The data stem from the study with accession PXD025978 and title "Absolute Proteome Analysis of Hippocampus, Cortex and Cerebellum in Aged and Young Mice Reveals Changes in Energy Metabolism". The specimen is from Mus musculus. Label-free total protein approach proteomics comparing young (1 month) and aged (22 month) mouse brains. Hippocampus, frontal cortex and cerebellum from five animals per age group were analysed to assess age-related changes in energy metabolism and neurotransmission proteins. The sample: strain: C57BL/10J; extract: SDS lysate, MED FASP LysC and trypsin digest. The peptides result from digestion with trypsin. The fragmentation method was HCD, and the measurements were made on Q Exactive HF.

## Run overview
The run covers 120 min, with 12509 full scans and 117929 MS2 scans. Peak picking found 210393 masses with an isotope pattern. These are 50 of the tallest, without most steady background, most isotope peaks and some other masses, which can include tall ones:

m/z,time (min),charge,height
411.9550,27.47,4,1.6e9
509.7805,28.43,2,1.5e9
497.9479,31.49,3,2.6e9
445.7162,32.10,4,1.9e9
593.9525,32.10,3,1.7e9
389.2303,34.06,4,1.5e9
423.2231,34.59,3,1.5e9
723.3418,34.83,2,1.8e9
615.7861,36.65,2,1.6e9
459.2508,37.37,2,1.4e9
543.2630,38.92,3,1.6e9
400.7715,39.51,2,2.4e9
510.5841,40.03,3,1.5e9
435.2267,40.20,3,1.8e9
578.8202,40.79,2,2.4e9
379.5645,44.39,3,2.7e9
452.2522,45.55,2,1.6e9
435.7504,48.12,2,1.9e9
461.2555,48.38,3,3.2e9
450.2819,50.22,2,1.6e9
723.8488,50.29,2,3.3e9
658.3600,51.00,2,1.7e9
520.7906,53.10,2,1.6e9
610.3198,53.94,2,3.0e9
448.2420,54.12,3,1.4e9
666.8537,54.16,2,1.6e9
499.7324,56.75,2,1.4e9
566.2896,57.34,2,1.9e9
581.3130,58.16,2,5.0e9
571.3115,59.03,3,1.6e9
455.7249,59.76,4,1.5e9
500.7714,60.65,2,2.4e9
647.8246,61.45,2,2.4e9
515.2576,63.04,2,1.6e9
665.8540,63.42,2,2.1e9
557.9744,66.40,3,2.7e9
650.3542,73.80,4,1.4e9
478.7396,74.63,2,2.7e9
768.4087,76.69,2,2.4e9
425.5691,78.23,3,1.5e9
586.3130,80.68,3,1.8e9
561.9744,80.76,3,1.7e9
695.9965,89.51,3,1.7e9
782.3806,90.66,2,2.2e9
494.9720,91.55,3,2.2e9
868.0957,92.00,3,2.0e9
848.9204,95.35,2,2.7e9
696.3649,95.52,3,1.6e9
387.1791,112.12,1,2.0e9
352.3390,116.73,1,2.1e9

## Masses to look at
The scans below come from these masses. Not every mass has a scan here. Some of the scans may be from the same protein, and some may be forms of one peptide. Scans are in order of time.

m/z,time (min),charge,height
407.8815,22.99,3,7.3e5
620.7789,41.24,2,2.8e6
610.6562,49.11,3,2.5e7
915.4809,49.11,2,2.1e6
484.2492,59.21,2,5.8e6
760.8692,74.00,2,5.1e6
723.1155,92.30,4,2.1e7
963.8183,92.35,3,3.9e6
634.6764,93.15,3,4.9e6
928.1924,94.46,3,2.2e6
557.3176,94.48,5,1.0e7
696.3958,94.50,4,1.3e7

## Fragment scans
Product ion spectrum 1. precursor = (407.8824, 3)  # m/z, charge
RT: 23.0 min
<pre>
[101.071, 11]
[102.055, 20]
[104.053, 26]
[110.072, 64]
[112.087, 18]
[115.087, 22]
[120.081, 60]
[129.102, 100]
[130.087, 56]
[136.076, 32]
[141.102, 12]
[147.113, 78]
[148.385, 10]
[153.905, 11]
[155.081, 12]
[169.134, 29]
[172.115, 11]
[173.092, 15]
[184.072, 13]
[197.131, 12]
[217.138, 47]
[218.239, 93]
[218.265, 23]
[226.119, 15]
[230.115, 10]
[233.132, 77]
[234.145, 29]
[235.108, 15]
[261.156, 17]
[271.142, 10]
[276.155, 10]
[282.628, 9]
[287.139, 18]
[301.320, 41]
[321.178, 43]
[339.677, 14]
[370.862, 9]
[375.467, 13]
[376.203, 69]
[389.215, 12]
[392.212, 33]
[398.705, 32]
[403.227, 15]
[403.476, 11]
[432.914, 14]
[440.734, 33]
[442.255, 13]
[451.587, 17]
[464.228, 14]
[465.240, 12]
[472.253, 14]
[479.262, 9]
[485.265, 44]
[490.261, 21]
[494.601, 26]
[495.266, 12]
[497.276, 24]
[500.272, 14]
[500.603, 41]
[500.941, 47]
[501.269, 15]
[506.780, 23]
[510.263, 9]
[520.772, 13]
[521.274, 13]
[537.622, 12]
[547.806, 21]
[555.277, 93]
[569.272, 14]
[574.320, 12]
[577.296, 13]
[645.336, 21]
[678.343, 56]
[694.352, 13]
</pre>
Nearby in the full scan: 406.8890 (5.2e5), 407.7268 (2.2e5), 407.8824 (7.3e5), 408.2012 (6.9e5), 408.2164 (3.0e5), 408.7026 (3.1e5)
Hits:
* NNLRFSTQNK (near certain)
From: Serine--tRNA ligase, cytoplasmic (Sars1, Q8C483)
Fragment annotation:
147.113  y1
261.156  y2
389.215  y3
490.261  y4
577.296  y5
440.734  y7^2
497.276  y8^2
129.102  y1-18
130.087  y1-17
472.253  y4-18
101.071  Q immonium
112.087  R-17 immonium
120.081  F immonium

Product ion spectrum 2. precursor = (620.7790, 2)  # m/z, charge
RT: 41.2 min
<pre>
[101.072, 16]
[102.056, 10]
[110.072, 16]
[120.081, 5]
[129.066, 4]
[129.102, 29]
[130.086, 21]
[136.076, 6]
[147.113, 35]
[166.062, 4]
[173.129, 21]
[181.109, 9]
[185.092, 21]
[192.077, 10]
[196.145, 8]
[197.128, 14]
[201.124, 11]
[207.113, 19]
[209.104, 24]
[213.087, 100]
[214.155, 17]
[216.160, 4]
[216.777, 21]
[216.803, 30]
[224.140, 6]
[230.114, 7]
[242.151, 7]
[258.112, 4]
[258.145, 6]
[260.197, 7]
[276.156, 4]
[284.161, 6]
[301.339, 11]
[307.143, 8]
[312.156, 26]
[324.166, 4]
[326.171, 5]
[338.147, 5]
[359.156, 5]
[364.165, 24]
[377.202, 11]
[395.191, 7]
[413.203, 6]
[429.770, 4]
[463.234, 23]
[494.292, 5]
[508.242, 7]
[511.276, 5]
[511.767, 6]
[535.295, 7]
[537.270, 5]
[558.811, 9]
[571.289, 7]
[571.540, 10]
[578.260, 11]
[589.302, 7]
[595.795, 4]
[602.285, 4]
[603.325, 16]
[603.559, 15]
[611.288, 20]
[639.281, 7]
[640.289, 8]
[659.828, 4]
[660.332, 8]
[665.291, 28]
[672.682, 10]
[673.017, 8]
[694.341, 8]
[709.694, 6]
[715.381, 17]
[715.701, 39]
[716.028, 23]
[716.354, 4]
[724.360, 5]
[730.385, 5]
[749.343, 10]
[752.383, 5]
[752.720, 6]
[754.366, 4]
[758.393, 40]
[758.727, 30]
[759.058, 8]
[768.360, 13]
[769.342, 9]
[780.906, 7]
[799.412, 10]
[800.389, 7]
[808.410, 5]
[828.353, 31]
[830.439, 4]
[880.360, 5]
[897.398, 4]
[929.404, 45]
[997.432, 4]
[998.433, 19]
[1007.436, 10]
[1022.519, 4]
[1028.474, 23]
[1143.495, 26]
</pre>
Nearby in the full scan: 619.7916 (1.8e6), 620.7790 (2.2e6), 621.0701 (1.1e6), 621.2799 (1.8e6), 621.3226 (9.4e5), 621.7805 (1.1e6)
Hits:
* PDVTYSDVGGCK (near certain)
From: 26S proteasome regulatory subunit 7 (Psmc2, P46471)
Fragment annotation:
147.113  y1
307.143  y3
364.165  y4
463.234  y5
578.260  y6
665.291  y7
828.353  y8
929.404  y9
1028.474  y10
1143.495  y11
213.087  b2
312.156  b3
413.203  b4
129.102  y1-18
130.086  y1-17
395.191  b4-18
185.092  a2
284.161  a3
359.156  SDVG internal
136.076  Y immonium

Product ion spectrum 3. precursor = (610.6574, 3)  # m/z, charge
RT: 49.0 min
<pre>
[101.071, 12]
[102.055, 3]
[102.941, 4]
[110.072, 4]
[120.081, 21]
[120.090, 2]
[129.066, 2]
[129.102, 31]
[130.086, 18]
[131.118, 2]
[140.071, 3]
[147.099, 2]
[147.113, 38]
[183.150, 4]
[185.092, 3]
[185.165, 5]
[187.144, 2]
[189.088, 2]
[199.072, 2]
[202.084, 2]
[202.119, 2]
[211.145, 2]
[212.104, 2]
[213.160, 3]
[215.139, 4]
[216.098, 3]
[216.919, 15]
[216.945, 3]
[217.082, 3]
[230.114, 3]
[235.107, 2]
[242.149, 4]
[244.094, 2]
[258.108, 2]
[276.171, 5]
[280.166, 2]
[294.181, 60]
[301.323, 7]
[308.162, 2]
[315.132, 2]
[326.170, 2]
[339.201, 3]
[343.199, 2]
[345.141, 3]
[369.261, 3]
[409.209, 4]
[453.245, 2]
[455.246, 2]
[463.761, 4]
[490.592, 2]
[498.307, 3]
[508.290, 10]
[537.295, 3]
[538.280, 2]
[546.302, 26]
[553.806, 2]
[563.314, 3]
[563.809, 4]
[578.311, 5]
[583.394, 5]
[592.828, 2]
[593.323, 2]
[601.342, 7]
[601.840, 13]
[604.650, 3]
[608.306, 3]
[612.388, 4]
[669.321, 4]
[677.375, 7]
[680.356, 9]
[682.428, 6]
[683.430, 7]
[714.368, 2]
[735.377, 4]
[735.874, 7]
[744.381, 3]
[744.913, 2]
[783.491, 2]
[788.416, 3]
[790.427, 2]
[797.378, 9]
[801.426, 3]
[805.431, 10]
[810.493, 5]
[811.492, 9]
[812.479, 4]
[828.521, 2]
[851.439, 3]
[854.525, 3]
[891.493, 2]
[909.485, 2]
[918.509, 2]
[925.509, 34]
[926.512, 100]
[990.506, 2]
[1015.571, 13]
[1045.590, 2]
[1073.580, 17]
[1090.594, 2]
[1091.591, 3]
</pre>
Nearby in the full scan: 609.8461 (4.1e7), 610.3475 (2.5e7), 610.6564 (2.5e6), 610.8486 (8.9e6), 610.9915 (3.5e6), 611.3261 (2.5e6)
Hits:
* QTLQSEQPLQVARCTK (near certain)
From: 26S proteasome regulatory subunit 7 (Psmc2, P46471)
Fragment annotation:
147.113  y1
578.311  y5
677.375  y6
805.431  y7
918.509  y8
1015.571  y9
508.290  y9^2
680.356  y12^2
744.381  y13^2
851.439  y15^2
230.114  b2
343.199  b3
129.102  y1-18
130.086  y1-17
788.416  y7-17
563.314  y10-18^2
563.809  y10-17^2
735.377  y13-18^2
735.874  y13-17^2
212.104  b2-18
326.170  b3-17
453.245  b4-18
669.321  b6-18
797.378  b7-18
101.071  a1
202.119  a2
604.650  p-18^3
339.201  QPL internal
345.141  QSE internal
102.055  E immonium
Likely interfering peptide: LVREIAQDFK/2 at m/z 609.85, with b2 213.160, y2 294.181, b3 369.261, y3 409.209, y5 608.306, b6 682.428, b8 925.509

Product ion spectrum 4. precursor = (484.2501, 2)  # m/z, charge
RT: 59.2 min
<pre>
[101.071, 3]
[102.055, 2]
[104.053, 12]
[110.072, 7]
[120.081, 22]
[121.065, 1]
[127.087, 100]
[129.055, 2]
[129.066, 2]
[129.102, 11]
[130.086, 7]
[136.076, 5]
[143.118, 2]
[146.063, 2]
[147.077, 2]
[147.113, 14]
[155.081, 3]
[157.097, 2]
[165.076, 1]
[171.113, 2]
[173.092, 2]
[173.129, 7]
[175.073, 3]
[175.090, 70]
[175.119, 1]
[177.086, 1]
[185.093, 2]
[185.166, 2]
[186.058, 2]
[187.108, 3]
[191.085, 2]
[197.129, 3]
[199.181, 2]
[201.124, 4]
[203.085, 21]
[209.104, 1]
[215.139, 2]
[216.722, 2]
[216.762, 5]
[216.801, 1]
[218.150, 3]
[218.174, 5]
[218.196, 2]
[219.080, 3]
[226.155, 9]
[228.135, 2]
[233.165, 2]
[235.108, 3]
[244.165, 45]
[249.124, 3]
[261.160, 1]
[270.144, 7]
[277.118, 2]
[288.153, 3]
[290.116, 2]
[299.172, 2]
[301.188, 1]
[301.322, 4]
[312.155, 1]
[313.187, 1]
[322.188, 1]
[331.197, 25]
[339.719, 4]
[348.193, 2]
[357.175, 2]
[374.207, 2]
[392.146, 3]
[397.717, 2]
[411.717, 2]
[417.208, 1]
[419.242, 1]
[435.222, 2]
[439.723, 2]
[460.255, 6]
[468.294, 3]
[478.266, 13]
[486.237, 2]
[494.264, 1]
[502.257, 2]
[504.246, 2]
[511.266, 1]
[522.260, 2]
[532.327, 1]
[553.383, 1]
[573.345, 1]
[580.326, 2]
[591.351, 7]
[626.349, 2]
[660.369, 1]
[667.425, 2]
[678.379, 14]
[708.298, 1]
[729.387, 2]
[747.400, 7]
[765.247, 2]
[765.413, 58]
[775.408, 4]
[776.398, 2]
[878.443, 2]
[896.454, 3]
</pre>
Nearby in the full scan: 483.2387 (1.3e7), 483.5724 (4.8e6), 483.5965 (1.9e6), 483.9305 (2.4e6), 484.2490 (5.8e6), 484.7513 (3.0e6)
Hits:
* AMSSLFSPK (near certain)
From: Serine--tRNA ligase, cytoplasmic (Sars1, Q8C483)
Fragment annotation:
147.113  y1
244.165  y2
331.197  y3
478.266  y4
591.351  y5
678.379  y6
765.413  y7
896.454  y8
203.085  b2
290.116  b3
129.102  y1-18
130.086  y1-17
226.155  y2-18
313.187  y3-18
460.255  y4-18
573.345  y5-18
660.369  y6-18
747.400  y7-18
374.207  y7-18^2
878.443  y8-18
439.723  y8-18^2
175.090  a2
147.077  SS-28 internal
157.097  SP-28 internal
173.129  SL-28 internal
175.073  SS internal
185.093  SP internal
191.085  MS-28 internal
201.124  SL internal
219.080  MS internal
233.165  LF-28 internal
235.108  FS internal
261.160  LF internal
270.144  SSL-18 internal
288.153  SSL internal
348.193  SLF internal
435.222  SSLF internal
104.053  M immonium
120.081  F immonium

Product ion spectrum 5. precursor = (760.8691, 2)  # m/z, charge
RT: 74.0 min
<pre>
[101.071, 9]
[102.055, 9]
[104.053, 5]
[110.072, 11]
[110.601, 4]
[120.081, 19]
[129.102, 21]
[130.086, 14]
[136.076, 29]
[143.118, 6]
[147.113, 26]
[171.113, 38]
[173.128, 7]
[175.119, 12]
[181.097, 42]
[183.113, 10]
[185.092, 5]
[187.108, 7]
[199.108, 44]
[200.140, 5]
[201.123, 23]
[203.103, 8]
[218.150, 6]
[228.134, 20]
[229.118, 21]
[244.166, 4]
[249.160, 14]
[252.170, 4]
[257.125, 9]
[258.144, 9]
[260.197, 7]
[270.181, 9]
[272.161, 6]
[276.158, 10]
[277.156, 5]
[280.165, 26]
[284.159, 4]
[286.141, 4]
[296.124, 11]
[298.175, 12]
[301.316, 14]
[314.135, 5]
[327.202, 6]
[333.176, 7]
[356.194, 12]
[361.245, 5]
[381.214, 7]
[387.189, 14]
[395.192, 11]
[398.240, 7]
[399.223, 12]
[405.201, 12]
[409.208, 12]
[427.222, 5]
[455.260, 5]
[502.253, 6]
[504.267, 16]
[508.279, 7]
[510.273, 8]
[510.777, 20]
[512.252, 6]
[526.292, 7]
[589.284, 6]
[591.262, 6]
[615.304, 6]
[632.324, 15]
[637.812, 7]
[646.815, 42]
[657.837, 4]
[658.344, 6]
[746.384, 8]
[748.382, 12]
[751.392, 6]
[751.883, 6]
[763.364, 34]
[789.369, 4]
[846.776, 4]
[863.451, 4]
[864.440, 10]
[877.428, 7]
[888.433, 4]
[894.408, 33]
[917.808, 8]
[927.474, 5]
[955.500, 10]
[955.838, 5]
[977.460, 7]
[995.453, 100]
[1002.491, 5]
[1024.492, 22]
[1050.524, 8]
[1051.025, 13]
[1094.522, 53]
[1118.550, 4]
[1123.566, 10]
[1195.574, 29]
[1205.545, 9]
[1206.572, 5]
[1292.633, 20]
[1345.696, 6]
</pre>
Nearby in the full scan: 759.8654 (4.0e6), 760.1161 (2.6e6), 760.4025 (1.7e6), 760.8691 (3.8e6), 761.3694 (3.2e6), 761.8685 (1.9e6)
Hits:
* IDPTVTMMQVEEK (near certain)
From: 26S proteasome regulatory subunit 7 (Psmc2, P46471)
Fragment annotation:
147.113  y1
276.158  y2
405.201  y3
504.267  y4
632.324  y5
763.364  y6
894.408  y7
995.453  y8
1094.522  y9
1195.574  y10
1292.633  y11
646.815  y11^2
229.118  b2
427.222  b4
526.292  b5
129.102  y1-18
130.086  y1-17
258.144  y2-18
387.189  y3-18
615.304  y5-17
589.284  y10-18^2
637.812  y11-18^2
409.208  b4-18
508.279  b5-18
201.123  a2
298.175  a3
399.223  a4
171.113  PT-28 internal
181.097  PT-18 internal
199.108  PT internal
200.140  QV-28 internal
228.134  QV internal
296.124  DPT-18 internal
314.135  DPT internal
101.071  Q immonium
102.055  E immonium
104.053  M immonium

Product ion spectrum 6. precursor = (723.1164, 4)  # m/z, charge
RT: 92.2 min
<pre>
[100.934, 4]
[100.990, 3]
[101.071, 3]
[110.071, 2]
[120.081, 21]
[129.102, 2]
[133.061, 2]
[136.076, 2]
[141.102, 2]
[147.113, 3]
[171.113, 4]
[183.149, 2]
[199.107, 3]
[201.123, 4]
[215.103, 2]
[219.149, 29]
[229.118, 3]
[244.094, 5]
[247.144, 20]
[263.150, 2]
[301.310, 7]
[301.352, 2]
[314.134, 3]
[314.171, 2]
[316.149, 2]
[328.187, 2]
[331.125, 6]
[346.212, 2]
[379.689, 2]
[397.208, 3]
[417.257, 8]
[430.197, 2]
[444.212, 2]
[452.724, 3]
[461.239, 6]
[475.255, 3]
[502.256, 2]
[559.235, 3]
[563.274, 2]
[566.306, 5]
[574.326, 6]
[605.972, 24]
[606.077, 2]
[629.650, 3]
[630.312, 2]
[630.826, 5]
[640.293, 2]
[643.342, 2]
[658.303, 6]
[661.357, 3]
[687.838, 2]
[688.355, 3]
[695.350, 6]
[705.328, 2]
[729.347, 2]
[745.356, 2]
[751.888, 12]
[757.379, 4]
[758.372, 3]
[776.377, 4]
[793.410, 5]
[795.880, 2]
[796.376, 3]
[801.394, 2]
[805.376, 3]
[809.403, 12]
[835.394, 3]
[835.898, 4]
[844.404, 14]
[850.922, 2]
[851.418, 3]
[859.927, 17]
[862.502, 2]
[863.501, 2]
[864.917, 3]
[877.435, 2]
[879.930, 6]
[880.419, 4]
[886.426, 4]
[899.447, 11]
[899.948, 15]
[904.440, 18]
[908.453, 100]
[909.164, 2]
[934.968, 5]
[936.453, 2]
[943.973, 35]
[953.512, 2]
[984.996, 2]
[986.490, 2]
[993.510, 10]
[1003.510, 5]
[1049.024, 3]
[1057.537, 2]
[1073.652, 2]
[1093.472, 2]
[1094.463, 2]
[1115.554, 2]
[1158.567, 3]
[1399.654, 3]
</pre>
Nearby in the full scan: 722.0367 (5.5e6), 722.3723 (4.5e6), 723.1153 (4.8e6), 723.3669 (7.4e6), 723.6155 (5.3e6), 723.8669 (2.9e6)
Hits:
* FVVDLSDQVAPTDIEEGMRVGVDRNK (near certain)
From: 26S proteasome regulatory subunit 7 (Psmc2, P46471)
Fragment annotation:
147.113  y1
417.257  y3
263.150  y7^3
566.306  y10^2
630.826  y11^2
695.350  y12^2
751.888  y13^2
809.403  y14^2
859.927  y15^2
908.453  y16^2
605.972  y16^3
943.973  y17^2
629.650  y17^3
993.510  y18^2
1057.537  y19^2
1158.567  y21^2
247.144  b2
346.212  b3
461.239  b4
574.326  b5
661.357  b6
776.377  b7
904.440  b8
1003.510  b9
129.102  y1-18
850.922  y15-18^2
851.418  y15-17^2
899.447  y16-18^2
899.948  y16-17^2
934.968  y17-18^2
984.996  y18-17^2
1049.024  y19-17^2
643.342  b6-18
758.372  b7-18
886.426  b8-18
986.490  b9-17
219.149  a2
171.113  VA internal
199.107  PT internal
201.123  LS internal
215.103  VD internal
229.118  DL internal
244.094  DQ internal
314.134  PTD internal
314.171  VVD internal
316.149  DLS internal
328.187  VDL internal
331.125  SDQ internal
101.071  Q immonium
120.081  F immonium

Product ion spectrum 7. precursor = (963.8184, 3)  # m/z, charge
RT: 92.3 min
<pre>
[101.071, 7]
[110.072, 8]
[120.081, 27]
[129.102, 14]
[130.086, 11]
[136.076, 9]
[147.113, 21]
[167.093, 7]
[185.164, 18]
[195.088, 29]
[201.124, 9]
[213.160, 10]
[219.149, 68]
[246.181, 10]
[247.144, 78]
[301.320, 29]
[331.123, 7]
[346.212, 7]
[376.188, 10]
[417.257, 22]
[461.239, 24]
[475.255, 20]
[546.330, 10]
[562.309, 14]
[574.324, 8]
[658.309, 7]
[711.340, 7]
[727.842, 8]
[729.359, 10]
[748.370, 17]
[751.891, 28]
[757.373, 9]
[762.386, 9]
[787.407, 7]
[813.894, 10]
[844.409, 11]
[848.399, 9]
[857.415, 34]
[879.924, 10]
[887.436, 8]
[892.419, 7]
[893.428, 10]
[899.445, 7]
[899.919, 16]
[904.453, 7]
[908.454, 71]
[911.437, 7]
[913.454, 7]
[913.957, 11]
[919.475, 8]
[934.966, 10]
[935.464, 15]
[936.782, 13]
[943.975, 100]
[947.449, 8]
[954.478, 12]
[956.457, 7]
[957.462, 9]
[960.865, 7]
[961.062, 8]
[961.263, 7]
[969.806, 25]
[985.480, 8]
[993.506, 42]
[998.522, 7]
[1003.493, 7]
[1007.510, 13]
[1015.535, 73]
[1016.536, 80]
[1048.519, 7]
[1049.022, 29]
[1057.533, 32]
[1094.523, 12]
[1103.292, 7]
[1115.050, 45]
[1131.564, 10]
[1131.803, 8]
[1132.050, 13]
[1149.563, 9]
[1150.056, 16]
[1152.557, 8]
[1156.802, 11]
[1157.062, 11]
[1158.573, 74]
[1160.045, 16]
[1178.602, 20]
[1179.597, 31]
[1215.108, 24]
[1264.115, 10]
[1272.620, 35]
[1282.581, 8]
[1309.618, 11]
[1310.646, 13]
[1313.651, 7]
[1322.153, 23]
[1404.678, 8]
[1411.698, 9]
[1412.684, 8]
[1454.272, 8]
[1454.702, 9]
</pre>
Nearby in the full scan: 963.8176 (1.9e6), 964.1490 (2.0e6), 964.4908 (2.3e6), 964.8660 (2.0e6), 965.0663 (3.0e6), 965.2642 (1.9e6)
Same neutral mass as scan 6, at another charge and at about the same time. Recurring here: that scan's y1, y3, y13^2, y16^2, y17^2, y18^2, y19^2 and y21^2.
Hits:
* FVVDLSDQVAPTDIEEGMRVGVDRNK (near certain)
From: 26S proteasome regulatory subunit 7 (Psmc2, P46471)
Fragment annotation:
147.113  y1
417.257  y3
751.891  y13^2
908.454  y16^2
943.975  y17^2
993.506  y18^2
1057.533  y19^2
1115.050  y20^2
1158.573  y21^2
1215.108  y22^2
1272.620  y23^2
1322.153  y24^2
247.144  b2
346.212  b3
461.239  b4
574.324  b5
1179.597  b22^2
129.102  y1-18
130.086  y1-17
899.445  y16-18^2
934.966  y17-18^2
935.464  y17-17^2
1049.022  y19-17^2
1149.563  y21-18^2
1150.056  y21-17^2
1264.115  y23-17^2
1313.651  y24-17^2
219.149  a2
546.330  a5
201.124  LS internal
331.123  SDQ internal
101.071  Q immonium
120.081  F immonium

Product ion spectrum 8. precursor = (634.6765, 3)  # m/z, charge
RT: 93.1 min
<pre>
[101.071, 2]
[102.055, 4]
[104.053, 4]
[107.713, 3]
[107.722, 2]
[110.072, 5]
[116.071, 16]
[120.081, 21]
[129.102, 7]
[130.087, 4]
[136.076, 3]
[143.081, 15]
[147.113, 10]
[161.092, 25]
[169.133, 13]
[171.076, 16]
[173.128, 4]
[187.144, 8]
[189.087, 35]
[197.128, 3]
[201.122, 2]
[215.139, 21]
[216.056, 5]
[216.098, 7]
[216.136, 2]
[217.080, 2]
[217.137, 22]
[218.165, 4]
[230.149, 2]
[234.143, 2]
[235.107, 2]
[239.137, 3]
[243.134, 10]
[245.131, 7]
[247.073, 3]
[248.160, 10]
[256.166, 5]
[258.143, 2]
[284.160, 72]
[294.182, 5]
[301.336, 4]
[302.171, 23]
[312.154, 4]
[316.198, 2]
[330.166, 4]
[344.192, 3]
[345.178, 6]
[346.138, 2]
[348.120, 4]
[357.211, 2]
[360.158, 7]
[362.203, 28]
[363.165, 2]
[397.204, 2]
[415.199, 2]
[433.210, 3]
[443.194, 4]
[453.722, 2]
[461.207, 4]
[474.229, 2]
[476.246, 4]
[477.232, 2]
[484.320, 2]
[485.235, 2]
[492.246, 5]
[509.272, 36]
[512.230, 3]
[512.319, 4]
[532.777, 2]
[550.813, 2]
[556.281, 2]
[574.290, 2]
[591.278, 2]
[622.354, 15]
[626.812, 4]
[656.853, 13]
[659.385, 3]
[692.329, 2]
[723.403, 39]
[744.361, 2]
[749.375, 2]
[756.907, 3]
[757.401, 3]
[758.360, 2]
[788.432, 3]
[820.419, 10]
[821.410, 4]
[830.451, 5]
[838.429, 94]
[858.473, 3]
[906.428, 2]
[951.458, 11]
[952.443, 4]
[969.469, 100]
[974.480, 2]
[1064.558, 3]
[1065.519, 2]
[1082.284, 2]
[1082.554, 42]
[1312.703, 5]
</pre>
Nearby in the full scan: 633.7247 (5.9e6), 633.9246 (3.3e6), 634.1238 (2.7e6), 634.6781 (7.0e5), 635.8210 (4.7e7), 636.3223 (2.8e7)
Hits:
* IEFSLPDLEGRTHIFK (very likely)
From: 26S proteasome regulatory subunit 7 (Psmc2, P46471)
Fragment annotation:
147.113  y1
294.182  y2
550.813  y9^2
1312.703  y11
656.853  y11^2
756.907  y13^2
830.451  y14^2
243.134  b2
477.232  b4
129.102  y1-18
130.087  y1-17
215.139  a2
362.203  a3
102.055  E immonium
110.072  H immonium
120.081  F immonium

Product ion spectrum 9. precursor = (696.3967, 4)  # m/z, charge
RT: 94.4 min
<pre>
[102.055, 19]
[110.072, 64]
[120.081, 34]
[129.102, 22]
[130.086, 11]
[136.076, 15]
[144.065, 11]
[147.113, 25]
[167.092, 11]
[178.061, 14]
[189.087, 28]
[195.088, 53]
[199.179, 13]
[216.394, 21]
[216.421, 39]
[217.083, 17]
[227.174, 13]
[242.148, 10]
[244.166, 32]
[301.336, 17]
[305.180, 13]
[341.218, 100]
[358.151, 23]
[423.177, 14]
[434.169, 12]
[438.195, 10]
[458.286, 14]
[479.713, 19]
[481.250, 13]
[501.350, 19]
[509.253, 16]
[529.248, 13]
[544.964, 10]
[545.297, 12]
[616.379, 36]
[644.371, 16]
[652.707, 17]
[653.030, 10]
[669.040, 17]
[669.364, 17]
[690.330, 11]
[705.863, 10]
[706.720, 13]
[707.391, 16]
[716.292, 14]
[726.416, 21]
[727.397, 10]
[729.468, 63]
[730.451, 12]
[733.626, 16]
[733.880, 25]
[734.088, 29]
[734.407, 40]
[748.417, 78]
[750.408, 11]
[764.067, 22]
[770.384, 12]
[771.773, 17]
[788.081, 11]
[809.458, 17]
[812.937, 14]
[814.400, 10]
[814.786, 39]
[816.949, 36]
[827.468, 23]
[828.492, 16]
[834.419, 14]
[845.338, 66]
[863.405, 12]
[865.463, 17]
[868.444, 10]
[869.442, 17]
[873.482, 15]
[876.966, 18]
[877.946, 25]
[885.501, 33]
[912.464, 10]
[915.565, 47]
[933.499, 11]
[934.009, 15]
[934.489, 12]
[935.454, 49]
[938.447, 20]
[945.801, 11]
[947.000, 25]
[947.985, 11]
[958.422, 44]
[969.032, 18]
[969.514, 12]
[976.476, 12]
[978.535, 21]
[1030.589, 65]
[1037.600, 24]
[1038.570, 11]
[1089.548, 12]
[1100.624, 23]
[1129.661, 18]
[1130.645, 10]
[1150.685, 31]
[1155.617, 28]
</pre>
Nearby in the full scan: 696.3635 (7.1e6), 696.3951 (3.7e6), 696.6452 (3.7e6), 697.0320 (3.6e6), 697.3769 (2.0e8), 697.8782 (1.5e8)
Hits:
* LREVVETPLLHPERFVNLGIEPPK (very likely)
From: 26S proteasome regulatory subunit 7 (Psmc2, P46471)
Fragment annotation:
147.113  y1
244.166  y2
341.218  y3
748.417  y13^2
816.949  y14^2
544.964  y14^3
873.482  y15^2
652.707  y17^3
726.416  b6
827.468  b7
1037.600  b9
1150.685  b10
644.371  b11^2
1100.624  b19^2
734.088  b19^3
771.773  b20^3
814.786  b21^3
129.102  y1-18
130.086  y1-17
809.458  b7-18
102.055  E immonium
110.072  H immonium
120.081  F immonium
545.297  y14^3 isotope

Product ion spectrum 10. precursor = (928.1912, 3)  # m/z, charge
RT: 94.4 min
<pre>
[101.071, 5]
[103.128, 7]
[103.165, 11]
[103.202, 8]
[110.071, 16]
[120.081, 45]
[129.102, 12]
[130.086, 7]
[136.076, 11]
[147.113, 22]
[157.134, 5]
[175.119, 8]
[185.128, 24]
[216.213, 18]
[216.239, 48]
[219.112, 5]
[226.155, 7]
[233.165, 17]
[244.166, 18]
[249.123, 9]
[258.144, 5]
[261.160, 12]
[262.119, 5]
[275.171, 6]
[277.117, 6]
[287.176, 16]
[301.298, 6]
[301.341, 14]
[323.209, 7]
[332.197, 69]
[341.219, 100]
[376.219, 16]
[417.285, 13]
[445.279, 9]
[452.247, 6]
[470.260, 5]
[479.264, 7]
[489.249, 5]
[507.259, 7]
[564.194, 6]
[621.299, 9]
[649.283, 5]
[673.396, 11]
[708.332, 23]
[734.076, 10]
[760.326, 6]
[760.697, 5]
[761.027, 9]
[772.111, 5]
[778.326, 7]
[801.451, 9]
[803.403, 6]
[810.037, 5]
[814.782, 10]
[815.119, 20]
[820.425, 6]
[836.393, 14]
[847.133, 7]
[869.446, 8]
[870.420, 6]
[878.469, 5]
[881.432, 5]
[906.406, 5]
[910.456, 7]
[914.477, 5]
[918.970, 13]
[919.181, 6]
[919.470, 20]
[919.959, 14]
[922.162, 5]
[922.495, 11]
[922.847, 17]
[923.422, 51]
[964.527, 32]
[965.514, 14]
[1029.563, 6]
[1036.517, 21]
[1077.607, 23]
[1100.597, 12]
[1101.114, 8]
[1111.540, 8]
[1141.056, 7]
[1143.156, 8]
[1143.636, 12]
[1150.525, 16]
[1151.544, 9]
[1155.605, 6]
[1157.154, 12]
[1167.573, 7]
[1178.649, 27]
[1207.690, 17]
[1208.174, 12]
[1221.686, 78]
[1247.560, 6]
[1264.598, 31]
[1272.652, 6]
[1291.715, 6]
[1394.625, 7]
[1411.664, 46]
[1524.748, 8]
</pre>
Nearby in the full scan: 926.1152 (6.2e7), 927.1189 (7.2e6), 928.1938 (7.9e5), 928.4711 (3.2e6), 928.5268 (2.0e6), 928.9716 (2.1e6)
Same neutral mass as scan 9, in a different charge state and at about the same time. Recurring here: scan 9's y1, y2 and y3.
Hits:
* LREVVETPLLHPERFVNLGIEPPK (very likely)
From: 26S proteasome regulatory subunit 7 (Psmc2, P46471)
Fragment annotation:
147.113  y1
244.166  y2
341.219  y3
470.260  y4
1143.156  y20^2
1100.597  b19^2
1157.154  b20^2
1221.686  b21^2
129.102  y1-18
130.086  y1-17
226.155  y2-18
323.209  y3-18
452.247  y4-18
110.071  H immonium
120.081  F immonium
Likely interfering peptide: IAFIFNNLSQSNMTQK/2 at m/z 928.47, with b2 185.128, y2 275.171, b3 332.197, y3 376.219, b4 445.279, y4 507.259, y5 621.299, y6 708.332, y7 836.393, y8 923.422, y9 1036.517, y11 1264.598, y12 1411.664, y13 1524.748

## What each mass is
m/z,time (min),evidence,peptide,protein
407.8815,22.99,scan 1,NNLRFSTQNK,Sars1
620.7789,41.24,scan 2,PDVTYSDVGGCK,Psmc2
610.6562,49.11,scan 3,QTLQSEQPLQVARCTK,Psmc2
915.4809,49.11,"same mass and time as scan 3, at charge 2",QTLQSEQPLQVARCTK,Psmc2
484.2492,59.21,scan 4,AMSSLFSPK,Sars1
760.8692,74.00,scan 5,IDPTVTMMQVEEK,Psmc2
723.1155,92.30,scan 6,FVVDLSDQVAPTDIEEGMRVGVDRNK,Psmc2
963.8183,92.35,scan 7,FVVDLSDQVAPTDIEEGMRVGVDRNK,Psmc2
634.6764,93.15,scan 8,IEFSLPDLEGRTHIFK,Psmc2
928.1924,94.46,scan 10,LREVVETPLLHPERFVNLGIEPPK,Psmc2
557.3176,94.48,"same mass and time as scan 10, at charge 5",LREVVETPLLHPERFVNLGIEPPK,Psmc2
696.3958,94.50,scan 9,LREVVETPLLHPERFVNLGIEPPK,Psmc2

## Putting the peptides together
- Scans 1 and 4: 2 peptides of Serine--tRNA ligase, cytoplasmic (Sars1, Q8C483). These scans cover residues 422-431 and 434-442 of its 536 residues.
- Scans 2, 3, 5, 6, 7, 8, 9 and 10: 6 peptides of 26S proteasome regulatory subunit 7 (Psmc2, P46471). These scans cover residues 85-100, 121-146, 157-181, 187-210 and 341-356 of its 433 residues.